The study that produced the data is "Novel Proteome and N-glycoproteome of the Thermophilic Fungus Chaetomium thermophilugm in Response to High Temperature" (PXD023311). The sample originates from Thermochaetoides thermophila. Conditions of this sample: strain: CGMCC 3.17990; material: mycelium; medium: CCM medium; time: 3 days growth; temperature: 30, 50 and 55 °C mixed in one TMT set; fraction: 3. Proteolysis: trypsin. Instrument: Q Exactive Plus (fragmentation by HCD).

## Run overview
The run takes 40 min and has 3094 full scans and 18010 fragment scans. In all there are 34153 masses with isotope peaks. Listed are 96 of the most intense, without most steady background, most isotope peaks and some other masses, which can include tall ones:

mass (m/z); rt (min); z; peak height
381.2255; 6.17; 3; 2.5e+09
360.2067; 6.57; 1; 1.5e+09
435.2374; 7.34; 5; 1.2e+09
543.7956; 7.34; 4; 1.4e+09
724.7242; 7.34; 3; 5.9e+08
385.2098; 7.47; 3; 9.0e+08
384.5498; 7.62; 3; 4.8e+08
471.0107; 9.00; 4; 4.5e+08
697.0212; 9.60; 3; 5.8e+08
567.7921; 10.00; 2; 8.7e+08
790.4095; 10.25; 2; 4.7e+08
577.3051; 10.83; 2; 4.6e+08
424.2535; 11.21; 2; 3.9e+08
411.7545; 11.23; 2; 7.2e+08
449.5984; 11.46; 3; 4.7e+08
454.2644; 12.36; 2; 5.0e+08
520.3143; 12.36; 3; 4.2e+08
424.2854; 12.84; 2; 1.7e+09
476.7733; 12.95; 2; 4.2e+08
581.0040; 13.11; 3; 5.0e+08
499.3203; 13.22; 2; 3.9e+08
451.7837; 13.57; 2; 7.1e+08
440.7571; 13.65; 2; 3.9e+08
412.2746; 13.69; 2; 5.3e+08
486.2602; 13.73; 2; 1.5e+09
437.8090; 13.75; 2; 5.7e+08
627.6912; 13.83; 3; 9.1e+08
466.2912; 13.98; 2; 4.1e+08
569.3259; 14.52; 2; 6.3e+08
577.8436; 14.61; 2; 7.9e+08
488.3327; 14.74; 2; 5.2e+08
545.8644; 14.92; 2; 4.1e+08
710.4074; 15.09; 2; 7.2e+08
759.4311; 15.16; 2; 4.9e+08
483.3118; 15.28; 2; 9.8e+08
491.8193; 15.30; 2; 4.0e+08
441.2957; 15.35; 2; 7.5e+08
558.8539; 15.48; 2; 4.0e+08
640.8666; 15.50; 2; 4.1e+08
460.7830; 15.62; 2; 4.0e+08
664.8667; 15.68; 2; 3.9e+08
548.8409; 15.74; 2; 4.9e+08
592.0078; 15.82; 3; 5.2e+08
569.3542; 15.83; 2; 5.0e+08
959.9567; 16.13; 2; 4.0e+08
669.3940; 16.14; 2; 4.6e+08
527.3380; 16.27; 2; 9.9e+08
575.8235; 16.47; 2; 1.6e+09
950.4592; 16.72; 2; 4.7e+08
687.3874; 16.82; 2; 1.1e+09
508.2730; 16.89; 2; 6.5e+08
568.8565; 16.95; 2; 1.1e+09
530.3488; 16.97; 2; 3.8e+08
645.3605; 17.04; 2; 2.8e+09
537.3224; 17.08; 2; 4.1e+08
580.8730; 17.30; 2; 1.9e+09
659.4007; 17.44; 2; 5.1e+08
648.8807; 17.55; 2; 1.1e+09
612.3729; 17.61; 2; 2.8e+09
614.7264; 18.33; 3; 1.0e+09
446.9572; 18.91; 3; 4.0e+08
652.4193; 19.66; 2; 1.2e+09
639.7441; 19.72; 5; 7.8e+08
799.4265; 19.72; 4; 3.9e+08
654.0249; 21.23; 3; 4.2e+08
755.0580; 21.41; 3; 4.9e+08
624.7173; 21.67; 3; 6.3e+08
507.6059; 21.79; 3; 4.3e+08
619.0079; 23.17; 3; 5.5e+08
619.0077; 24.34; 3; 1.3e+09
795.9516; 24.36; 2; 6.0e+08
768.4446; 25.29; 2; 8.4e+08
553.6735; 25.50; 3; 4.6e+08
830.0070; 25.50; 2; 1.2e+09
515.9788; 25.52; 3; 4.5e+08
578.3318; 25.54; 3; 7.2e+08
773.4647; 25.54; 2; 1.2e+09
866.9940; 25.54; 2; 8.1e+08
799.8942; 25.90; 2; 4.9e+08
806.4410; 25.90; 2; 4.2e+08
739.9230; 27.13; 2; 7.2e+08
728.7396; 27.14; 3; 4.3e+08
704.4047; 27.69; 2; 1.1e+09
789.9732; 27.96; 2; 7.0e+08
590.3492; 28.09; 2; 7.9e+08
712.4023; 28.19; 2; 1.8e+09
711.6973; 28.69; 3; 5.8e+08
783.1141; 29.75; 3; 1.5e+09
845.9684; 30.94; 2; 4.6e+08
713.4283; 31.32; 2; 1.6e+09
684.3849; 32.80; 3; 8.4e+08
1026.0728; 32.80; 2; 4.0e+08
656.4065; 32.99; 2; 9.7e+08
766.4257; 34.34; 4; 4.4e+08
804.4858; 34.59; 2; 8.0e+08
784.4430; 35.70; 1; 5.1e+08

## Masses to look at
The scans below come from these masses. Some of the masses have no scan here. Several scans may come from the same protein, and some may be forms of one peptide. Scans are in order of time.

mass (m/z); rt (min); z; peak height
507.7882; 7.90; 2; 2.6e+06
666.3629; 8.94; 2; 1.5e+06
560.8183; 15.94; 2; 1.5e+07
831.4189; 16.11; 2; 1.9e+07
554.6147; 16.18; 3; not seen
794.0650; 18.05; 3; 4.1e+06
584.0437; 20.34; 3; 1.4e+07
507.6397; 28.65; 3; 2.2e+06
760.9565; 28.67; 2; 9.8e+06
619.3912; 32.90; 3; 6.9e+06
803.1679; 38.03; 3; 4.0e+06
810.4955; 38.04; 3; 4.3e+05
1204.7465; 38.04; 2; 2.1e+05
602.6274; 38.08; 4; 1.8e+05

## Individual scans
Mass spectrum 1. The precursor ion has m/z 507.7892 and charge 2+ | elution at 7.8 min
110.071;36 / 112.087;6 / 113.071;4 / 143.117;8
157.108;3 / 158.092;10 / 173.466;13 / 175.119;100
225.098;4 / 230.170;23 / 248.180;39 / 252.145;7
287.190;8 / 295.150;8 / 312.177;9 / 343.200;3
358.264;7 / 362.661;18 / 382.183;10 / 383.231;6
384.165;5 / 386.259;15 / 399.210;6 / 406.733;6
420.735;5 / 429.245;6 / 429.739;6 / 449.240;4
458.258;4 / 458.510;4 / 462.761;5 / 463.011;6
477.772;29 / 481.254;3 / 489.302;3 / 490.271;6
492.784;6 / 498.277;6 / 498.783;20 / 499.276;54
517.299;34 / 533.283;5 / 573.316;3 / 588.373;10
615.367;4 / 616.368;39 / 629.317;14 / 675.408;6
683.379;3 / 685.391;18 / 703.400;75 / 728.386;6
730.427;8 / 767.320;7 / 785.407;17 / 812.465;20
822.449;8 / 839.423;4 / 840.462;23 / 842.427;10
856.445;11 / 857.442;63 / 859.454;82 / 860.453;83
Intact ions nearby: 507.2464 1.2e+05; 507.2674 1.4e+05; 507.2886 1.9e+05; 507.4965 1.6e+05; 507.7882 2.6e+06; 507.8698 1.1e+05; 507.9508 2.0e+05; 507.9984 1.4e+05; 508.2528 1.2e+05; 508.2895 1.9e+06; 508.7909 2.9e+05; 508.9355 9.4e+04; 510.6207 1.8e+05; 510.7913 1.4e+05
Peptide call: (+229.16)-GVMVSHR
Probability correct: 99%
Fragment matches: y(1) 175.12, y(2) 312.18, y(3) 399.21, y(4) 498.28, y(5) 629.32, y(6) 728.39, b(1) 287.19, b(2) 386.26, b(3) 517.30, b(4) 616.37, b(5) 703.40, b(6) 840.46, b(6)++ 420.74, y(1)-H2O 157.11, y(1)-NH3 158.09, y(2)-NH3 295.15, y(3)-NH3 382.18, y(4)-NH3 481.25, b(5)-H2O 685.39, b(6)-H2O 822.45, a(2) 358.26, a(3) 489.30, a(4) 588.37, a(5) 675.41, a(6) 812.47, precursor-H2O++ 498.78, precursor-NH3++ 499.28, internal SH 225.10, imm H 110.07, imm R-NH3 112.09, intact tag 230.17

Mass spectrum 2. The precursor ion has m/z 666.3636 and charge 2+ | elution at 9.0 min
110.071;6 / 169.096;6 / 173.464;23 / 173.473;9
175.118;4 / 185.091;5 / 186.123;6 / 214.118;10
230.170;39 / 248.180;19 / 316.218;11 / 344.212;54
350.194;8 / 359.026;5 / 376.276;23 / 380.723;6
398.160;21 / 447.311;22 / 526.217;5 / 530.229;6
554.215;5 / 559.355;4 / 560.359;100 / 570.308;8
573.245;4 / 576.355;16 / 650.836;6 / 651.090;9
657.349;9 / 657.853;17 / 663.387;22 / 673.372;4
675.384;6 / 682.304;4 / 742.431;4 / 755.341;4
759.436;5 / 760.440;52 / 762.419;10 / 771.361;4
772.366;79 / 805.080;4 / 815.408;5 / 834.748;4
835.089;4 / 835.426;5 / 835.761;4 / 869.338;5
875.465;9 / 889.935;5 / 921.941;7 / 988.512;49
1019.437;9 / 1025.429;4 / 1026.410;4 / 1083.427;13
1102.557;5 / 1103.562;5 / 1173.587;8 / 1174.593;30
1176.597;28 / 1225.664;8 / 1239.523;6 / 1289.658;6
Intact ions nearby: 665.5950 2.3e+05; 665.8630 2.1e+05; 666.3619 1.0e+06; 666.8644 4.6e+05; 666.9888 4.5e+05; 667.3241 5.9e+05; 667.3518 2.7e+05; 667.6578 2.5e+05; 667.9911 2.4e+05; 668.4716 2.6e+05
Peptide call: (+229.16)-NPESDPSK(+229.16)
Probability correct: 99%
Fragment matches: y(1) 376.28, y(3) 560.36, y(4) 675.38, y(5) 762.42, y(7) 988.51, b(1) 344.21, b(3) 570.31, b(5) 772.37, b(5)-NH3 755.34, a(1) 316.22, precursor-NH3++ 657.85, internal PS 185.09, internal PESDP 526.22, intact tag 230.17

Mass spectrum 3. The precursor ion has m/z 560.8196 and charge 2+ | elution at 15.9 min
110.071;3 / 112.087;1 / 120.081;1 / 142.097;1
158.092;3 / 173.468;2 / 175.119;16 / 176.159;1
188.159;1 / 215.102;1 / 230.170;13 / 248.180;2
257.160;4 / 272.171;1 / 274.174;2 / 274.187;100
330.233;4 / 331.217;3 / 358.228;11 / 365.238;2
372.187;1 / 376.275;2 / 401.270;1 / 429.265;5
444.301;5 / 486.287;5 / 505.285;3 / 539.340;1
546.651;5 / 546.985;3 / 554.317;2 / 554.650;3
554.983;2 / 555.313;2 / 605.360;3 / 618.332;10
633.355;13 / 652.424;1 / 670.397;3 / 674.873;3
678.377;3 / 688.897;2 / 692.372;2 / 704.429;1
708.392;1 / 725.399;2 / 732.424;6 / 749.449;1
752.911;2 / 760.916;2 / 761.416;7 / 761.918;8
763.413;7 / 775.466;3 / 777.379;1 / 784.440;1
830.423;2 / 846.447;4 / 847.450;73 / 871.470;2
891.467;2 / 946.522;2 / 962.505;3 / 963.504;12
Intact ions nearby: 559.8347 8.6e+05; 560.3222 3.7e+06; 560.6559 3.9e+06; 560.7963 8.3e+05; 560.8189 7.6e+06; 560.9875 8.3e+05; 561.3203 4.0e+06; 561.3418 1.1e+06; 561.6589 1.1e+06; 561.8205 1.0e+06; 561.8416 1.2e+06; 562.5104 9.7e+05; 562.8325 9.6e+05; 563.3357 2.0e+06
Peptide call: (+229.16)-QAGFVDVR
Probability correct: 99%
Fragment matches: y(1) 175.12, y(2) 274.19, y(6) 692.37, y(7) 763.41, b(1) 358.23, b(2) 429.27, b(3) 486.29, b(4) 633.36, b(5) 732.42, b(6) 847.45, b(7) 946.52, y(1)-NH3 158.09, y(2)-NH3 257.16, y(3)-NH3 372.19, b(6)-NH3 830.42, a(1) 330.23, a(2) 401.27, a(4) 605.36, a(5) 704.43, internal VD 215.10, imm R-NH3 112.09, imm F 120.08, intact tag 230.17

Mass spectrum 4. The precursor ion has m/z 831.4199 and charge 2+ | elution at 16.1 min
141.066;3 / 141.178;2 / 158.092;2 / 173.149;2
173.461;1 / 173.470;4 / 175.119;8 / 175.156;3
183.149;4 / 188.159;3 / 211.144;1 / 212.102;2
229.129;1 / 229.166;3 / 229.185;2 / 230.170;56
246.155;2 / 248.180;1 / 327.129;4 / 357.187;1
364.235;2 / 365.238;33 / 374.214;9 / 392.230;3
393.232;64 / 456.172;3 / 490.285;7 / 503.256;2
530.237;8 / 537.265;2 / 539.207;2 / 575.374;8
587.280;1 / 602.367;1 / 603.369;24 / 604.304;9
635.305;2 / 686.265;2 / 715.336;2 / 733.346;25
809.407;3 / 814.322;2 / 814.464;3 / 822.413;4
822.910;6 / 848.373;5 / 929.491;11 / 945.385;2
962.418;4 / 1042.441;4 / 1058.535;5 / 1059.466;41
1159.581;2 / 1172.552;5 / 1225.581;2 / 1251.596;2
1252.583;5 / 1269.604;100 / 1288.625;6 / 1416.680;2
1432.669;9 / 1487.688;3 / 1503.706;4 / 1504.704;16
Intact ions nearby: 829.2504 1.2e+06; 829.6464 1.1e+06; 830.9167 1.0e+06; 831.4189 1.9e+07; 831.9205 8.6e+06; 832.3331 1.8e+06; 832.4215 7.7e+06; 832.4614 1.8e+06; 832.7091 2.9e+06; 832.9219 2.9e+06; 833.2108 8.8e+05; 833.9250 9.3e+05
Peptide call: (+229.16)-YPLPNDETEQAR
Probability correct: 99%
Fragment matches: y(1) 175.12, y(2) 246.16, y(3) 374.21, y(4) 503.26, y(5) 604.30, y(6) 733.35, y(7) 848.37, y(8) 962.42, y(9) 1059.47, y(9)++ 530.24, y(10) 1172.55, y(11) 1269.60, y(11)++ 635.31, b(1) 393.23, b(2) 490.29, b(3) 603.37, b(5) 814.46, b(6) 929.49, b(7) 1058.54, b(8) 1159.58, b(9) 1288.63, b(10) 1416.68, y(1)-NH3 158.09, y(2)-NH3 229.13, y(3)-NH3 357.19, y(5)-NH3 587.28, y(6)-H2O 715.34, y(8)-NH3 945.39, y(9)-NH3 1042.44, y(11)-H2O 1251.60, y(11)-NH3 1252.58, a(1) 365.24, a(3) 575.37, precursor-H2O++ 822.41, precursor-NH3++ 822.91, internal PL-CO 183.15, internal PL 211.14, internal PN 212.10, internal PND 327.13, internal PNDE 456.17, internal PLPND 537.27, internal PNDETE 686.27, intact tag 230.17

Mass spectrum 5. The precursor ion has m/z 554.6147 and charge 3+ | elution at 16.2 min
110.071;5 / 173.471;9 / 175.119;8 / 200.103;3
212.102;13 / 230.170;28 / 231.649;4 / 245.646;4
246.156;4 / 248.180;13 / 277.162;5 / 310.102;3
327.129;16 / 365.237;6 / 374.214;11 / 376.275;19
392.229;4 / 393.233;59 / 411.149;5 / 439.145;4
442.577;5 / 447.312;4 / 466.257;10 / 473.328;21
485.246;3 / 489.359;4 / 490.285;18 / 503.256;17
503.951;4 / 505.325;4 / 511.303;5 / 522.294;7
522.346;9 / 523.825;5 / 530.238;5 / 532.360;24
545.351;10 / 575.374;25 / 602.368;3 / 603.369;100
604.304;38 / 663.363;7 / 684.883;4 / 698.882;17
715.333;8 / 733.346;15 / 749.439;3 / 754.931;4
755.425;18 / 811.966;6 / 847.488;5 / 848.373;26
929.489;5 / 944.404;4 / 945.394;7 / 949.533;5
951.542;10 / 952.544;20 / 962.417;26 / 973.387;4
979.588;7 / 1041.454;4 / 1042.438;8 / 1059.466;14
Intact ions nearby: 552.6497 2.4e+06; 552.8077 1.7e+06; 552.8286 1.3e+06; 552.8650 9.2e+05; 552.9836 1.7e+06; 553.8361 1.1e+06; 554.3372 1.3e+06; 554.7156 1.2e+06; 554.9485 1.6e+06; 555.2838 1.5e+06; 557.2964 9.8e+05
Same neutral mass as scan 4, in a different charge state and at about the same time. The peaks in common include that scan's y(3), y(4), y(5), y(6), y(7), y(8), y(9) and y(9)++.
Peptide call: (+229.16)-YPLPNDETEQAR
Probability correct: 99%
Fragment matches: y(1) 175.12, y(2) 246.16, y(3) 374.21, y(4) 503.26, y(5) 604.30, y(6) 733.35, y(7) 848.37, y(8) 962.42, y(9) 1059.47, y(9)++ 530.24, b(1) 393.23, b(2) 490.29, b(3) 603.37, b(6) 929.49, y(4)-H2O 485.25, y(6)-H2O 715.33, y(8)-H2O 944.40, y(8)-NH3 945.39, y(9)-H2O 1041.45, y(9)-NH3 1042.44, a(1) 365.24, a(3) 575.37, internal QA 200.10, internal PN 212.10, internal PND 327.13, intact tag 230.17

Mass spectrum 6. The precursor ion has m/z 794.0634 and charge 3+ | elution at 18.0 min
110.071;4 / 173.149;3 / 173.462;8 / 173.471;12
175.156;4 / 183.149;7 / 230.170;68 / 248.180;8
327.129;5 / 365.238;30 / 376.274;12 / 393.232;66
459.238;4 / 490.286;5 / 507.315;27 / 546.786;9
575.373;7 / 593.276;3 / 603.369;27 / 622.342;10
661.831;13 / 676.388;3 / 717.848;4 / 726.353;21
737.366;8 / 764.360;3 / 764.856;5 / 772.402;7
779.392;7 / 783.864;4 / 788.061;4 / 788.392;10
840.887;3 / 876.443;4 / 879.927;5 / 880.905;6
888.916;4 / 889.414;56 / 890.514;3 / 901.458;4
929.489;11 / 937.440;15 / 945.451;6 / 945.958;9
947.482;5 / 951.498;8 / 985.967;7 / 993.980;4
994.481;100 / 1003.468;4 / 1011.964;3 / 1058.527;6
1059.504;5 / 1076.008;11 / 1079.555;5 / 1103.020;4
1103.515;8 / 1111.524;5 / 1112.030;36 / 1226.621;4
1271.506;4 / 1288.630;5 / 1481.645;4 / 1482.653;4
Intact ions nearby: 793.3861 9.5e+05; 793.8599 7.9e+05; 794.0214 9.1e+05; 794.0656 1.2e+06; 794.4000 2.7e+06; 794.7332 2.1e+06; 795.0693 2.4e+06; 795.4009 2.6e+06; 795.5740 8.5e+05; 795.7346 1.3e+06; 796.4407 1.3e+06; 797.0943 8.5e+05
Relative to scan 4, this peptide measures about 718.34 Da heavier. Shared peaks include scan 4's b(1), b(2), b(3), b(6), b(7) and b(9). Shifted by that mass, divided by the ion's charge: scan 4's y(9)++ to 889.41 (y(13)++ here), y(11)++ to 994.48 (y(15)++ here).
Peptide call: (+229.16)-YPLPNDETEQARDDMK(+229.16)
Probability correct: 99%
Fragment matches: y(1) 376.27, y(2) 507.32, y(3) 622.34, y(4) 737.37, y(7)++ 546.79, y(9)++ 661.83, y(10)++ 726.35, y(11)++ 783.86, y(12)++ 840.89, y(13)++ 889.41, y(13)+++ 593.28, y(14)++ 945.96, y(15)++ 994.48, b(1) 393.23, b(2) 490.29, b(3) 603.37, b(6) 929.49, b(7) 1058.53, b(9) 1288.63, b(13)++ 879.93, b(14)++ 937.44, y(5)-NH3 876.44, y(6)-NH3 947.48, y(13)-NH3++ 880.91, y(15)-NH3++ 985.97, a(1) 365.24, a(3) 575.37, precursor-H2O+++ 788.06, precursor-NH3+++ 788.39, internal PND 327.13, intact tag 230.17

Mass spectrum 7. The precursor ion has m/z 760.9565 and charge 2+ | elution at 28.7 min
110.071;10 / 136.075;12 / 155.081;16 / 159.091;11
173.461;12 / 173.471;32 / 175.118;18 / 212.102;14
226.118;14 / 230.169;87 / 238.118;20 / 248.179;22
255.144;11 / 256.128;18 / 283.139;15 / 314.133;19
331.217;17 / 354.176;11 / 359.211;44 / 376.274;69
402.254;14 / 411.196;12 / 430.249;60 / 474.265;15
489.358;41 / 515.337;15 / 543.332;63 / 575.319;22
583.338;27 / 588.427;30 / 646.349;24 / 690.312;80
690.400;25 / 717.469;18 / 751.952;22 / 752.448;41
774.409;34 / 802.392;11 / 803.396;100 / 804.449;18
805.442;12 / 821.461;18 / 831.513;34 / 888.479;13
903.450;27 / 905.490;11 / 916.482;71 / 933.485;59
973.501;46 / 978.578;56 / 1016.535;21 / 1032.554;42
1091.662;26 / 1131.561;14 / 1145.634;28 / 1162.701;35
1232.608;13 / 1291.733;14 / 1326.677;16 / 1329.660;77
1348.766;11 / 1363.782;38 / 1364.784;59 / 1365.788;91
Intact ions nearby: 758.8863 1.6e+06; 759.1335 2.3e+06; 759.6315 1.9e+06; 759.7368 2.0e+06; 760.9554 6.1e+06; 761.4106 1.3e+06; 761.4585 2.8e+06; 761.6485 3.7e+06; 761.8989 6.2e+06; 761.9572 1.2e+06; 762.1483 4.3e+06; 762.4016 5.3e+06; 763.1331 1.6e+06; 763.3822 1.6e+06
Peptide call: (+229.16)-EAIFNEVLK(+229.16)
Probability correct: 99%
Fragment matches: y(1) 376.27, y(2) 489.36, y(3) 588.43, y(4) 717.47, y(5) 831.51, y(6) 978.58, y(7) 1091.66, y(8) 1162.70, b(1) 359.21, b(2) 430.25, b(3) 543.33, b(4) 690.40, b(5) 804.45, b(6) 933.49, b(7) 1032.55, b(8) 1145.63, a(1) 331.22, a(2) 402.25, a(3) 515.34, a(6) 905.49, precursor-H2O++ 751.95, precursor-NH3++ 752.45, intact tag 230.17

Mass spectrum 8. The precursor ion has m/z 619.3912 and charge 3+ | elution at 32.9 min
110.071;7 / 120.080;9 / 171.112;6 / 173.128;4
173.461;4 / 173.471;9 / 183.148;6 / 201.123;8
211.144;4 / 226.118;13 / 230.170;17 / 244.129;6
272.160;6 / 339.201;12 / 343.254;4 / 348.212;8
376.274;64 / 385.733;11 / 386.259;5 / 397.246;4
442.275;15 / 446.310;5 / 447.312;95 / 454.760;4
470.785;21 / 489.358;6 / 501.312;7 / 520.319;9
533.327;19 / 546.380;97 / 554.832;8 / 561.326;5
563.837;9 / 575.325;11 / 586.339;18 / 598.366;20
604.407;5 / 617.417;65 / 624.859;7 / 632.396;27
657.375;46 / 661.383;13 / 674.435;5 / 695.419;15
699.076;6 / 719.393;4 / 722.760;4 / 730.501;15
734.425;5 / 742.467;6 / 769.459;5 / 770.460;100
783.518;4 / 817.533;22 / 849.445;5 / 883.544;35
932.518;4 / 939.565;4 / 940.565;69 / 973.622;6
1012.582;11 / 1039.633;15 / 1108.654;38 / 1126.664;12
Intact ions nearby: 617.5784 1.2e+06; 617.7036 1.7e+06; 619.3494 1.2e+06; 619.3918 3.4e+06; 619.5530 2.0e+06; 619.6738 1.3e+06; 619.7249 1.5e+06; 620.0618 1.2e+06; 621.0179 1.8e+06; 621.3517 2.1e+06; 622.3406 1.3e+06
Peptide call: (+229.16)-LGAN(+0.98)AILGVSLAVAK(+229.16)
Probability correct: 95%
Fragment matches: y(1) 376.27, y(2) 447.31, y(3) 546.38, y(4) 617.42, y(5) 730.50, y(6) 817.53, y(8) 973.62, b(1) 343.25, b(4) 586.34, b(5) 657.38, b(6) 770.46, b(7) 883.54, b(8) 940.57, b(9) 1039.63, b(10) 1126.66, b(10)-H2O 1108.65, a(6) 742.47, internal LG 171.11, internal SL-CO 173.13, internal SL 201.12, internal GVS-H2O 226.12, internal GVS 244.13, internal SLA 272.16, intact tag 230.17

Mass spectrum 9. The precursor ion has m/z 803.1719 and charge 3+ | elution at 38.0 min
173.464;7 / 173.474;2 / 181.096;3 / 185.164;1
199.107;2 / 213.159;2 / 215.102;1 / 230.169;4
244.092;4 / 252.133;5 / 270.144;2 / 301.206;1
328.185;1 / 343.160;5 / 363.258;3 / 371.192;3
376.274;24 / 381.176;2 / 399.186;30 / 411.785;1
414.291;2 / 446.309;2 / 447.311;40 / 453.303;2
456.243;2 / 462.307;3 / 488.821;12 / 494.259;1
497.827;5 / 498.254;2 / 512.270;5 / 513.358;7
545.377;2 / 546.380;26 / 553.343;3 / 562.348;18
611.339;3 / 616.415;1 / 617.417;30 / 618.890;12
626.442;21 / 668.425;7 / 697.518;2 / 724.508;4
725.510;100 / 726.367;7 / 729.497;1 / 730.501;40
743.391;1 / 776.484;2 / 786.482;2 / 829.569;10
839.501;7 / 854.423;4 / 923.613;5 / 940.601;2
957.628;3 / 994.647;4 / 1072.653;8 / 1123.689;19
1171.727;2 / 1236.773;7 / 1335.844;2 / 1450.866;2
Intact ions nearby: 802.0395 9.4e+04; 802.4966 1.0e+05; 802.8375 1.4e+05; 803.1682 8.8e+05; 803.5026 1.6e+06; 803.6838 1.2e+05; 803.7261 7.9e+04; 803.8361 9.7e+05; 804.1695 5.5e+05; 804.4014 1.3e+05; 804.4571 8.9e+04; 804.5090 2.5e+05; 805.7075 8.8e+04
Peptide call: (+229.16)-AIVLVPTAELVDQVLAVAK(+229.16)
Probability correct: 99%
Fragment matches: y(1) 376.27, y(2) 447.31, y(3) 546.38, y(4) 617.42, y(5) 730.50, y(6) 829.57, y(7) 957.63, y(8) 1072.65, y(9) 1171.73, b(1) 301.21, b(2) 414.29, b(3) 513.36, b(4) 626.44, b(5) 725.51, b(7) 923.61, b(8) 994.65, b(9) 1123.69, b(10) 1236.77, b(11) 1335.84, b(12) 1450.87, y(7)-NH3 940.60, a(5) 697.52, internal PT-H2O 181.10, internal IV-CO 185.16, internal PT 199.11, internal IV 213.16, internal VD 215.10, internal DQ 244.09, internal PTA-H2O 252.13, internal PTA 270.14, internal LVD 328.19, internal VDQ 343.16, internal PTAE 399.19, internal LVDQ 456.24, internal PTAEL 512.27, internal PTAELV 611.34, intact tag 230.17

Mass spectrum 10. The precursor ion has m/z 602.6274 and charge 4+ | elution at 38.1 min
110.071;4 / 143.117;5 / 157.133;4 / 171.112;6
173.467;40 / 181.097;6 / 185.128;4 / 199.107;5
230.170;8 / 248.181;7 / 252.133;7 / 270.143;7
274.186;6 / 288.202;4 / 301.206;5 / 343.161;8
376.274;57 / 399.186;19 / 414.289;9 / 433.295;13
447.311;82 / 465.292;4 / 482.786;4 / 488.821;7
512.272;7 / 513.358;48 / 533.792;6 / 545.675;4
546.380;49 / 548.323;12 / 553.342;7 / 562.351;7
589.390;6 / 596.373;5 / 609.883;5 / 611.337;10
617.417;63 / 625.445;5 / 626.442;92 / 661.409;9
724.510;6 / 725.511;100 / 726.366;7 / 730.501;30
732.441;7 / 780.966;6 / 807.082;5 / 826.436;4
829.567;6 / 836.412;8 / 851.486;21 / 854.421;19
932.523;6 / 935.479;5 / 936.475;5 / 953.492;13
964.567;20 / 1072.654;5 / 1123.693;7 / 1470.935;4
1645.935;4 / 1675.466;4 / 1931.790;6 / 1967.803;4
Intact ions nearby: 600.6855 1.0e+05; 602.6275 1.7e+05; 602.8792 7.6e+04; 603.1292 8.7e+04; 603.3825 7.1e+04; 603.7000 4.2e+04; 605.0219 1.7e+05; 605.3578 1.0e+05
The same neutral mass as scan 9, at another charge and at about the same time. Shared peaks include scan 9's b(9), y(1), y(2), y(3), y(4), y(5), y(6) and y(8).
Peptide call: (+229.16)-AIVLVPTAELVDQVLAVAK(+229.16)
Probability correct: 99%
Fragment matches: y(1) 376.27, y(2) 447.31, y(3) 546.38, y(4) 617.42, y(5) 730.50, y(6) 829.57, y(8) 1072.65, b(1) 301.21, b(2) 414.29, b(3) 513.36, b(4) 626.44, b(5) 725.51, b(9) 1123.69, internal AV-CO 143.12, internal LA-CO 157.13, internal AV 171.11, internal PT-H2O 181.10, internal LA 185.13, internal PT 199.11, internal PTA-H2O 252.13, internal PTA 270.14, internal VDQ 343.16, internal PTAE 399.19, internal PTAEL 512.27, internal PTAELV 611.34, intact tag 230.17

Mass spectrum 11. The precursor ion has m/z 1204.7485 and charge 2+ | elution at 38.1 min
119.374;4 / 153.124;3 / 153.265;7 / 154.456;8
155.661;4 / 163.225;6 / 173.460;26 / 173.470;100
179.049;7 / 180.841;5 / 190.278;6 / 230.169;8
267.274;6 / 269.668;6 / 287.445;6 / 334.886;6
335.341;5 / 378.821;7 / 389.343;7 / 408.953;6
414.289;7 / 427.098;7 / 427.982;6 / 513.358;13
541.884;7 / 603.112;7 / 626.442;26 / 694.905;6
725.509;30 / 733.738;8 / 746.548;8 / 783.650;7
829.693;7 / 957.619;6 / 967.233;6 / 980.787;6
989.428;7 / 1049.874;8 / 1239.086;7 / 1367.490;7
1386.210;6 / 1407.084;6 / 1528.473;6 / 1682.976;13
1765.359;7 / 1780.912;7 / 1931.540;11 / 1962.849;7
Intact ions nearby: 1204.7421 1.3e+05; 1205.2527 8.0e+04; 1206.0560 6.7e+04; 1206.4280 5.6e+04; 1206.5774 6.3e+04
Peptide call: (+229.16)-AIVLVPTAELVDQVLAVAK(+229.16) via the M+1 peak
Probability correct: 80%
Other candidates: anything else (20%)
Fragment matches: y(7) 957.62, y(14) 1682.98, b(2) 414.29, b(3) 513.36, b(4) 626.44, b(5) 725.51, intact tag 230.17

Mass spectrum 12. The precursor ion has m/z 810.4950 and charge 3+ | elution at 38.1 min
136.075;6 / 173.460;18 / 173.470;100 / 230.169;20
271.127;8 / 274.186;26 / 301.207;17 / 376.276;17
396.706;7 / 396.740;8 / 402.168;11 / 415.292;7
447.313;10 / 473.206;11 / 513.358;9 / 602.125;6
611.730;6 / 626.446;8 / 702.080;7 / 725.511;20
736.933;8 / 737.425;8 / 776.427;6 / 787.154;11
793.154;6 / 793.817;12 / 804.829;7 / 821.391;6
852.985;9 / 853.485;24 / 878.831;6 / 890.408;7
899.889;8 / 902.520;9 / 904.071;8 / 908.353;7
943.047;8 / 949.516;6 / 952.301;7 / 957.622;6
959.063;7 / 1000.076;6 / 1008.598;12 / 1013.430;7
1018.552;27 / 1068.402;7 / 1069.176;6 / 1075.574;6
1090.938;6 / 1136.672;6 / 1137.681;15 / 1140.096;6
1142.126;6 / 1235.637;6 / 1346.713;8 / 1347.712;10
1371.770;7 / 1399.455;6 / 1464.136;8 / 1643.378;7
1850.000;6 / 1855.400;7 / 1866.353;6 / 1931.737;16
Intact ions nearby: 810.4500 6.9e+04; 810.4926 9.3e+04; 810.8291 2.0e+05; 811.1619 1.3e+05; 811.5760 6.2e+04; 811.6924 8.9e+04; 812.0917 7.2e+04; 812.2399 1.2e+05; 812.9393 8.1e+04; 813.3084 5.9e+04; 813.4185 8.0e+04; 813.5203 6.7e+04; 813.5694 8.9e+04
Compared with scan 9, this peptide measures about 21.97 Da heavier. Recurring here: that scan's b(1), b(3), b(4), b(5), y(1), y(2) and y(7).
Peptide call: (+229.16)-AIVLVPTAELVDQVLAVAK(+229.16) with a sodium ion in place of a proton (+21.982 Da) (unlocalised)
Probability correct: 90%
Fragment matches: y(1) 376.28, y(2) 447.31, y(6)++ 415.29, y(7) 957.62, y(14)++ 852.99, y(15)++ 902.52, y(16)++ 959.06, y(17)++ 1008.60, b(1) 301.21, b(3) 513.36, b(4) 626.45, b(5) 725.51, y(17)-NH3++ 1000.08, precursor-NH3+++ 804.83, intact tag 230.17

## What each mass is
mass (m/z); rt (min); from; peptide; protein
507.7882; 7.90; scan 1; (+229.16)-GVMVSHR; Enolase (G0SGR6)
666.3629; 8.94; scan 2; (+229.16)-NPESDPSK(+229.16); Enolase (G0SGR6)
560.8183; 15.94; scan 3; (+229.16)-QAGFVDVR; Methyltransferase domain-containing protein (G0S947)
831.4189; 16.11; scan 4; (+229.16)-YPLPNDETEQAR; Methyltransferase domain-containing protein (G0S947)
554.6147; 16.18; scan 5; (+229.16)-YPLPNDETEQAR; Methyltransferase domain-containing protein (G0S947)
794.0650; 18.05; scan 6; (+229.16)-YPLPNDETEQARDDMK(+229.16); Methyltransferase domain-containing protein (G0S947)
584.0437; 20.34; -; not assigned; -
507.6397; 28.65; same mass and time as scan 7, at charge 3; (+229.16)-EAIFNEVLK(+229.16); RNA helicase (G0S512)
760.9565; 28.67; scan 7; (+229.16)-EAIFNEVLK(+229.16); RNA helicase (G0S512)
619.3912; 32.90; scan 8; (+229.16)-LGAN(+0.98)AILGVSLAVAK(+229.16); Enolase (G0SGR6)
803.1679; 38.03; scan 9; (+229.16)-AIVLVPTAELVDQVLAVAK(+229.16); RNA helicase (G0S512)
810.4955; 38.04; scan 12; (+229.16)-AIVLVPTAELVDQVLAVAK(+229.16) plus a sodium ion in place of a proton (+21.982 Da), site not determined; RNA helicase (G0S512)
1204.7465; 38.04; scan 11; (+229.16)-AIVLVPTAELVDQVLAVAK(+229.16) via the M+1 peak (uncertain); RNA helicase (G0S512), if the peptide is right
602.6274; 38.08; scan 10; (+229.16)-AIVLVPTAELVDQVLAVAK(+229.16); RNA helicase (G0S512)

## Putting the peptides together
- Scans 1, 2 and 8: 3 peptides of Enolase (CTHT_0067300, G0SGR6, Chaetomium thermophilum). These scans cover residues 106-120, 266-273 and 370-376 of its 438 residues.
- Scans 3, 4, 5 and 6: 3 peptides of Methyltransferase domain-containing protein (CTHT_0044530, G0S947, Chaetomium thermophilum). These scans cover residues 188-203 and 375-382 of its 463 residues.
- Scans 7, 9, 10 and 12: 2 peptides of RNA helicase (CTHT_0023700, G0S512, Chaetomium thermophilum). These scans cover residues 153-161 and 272-290 of its 616 residues. Scan 11 may belong here too.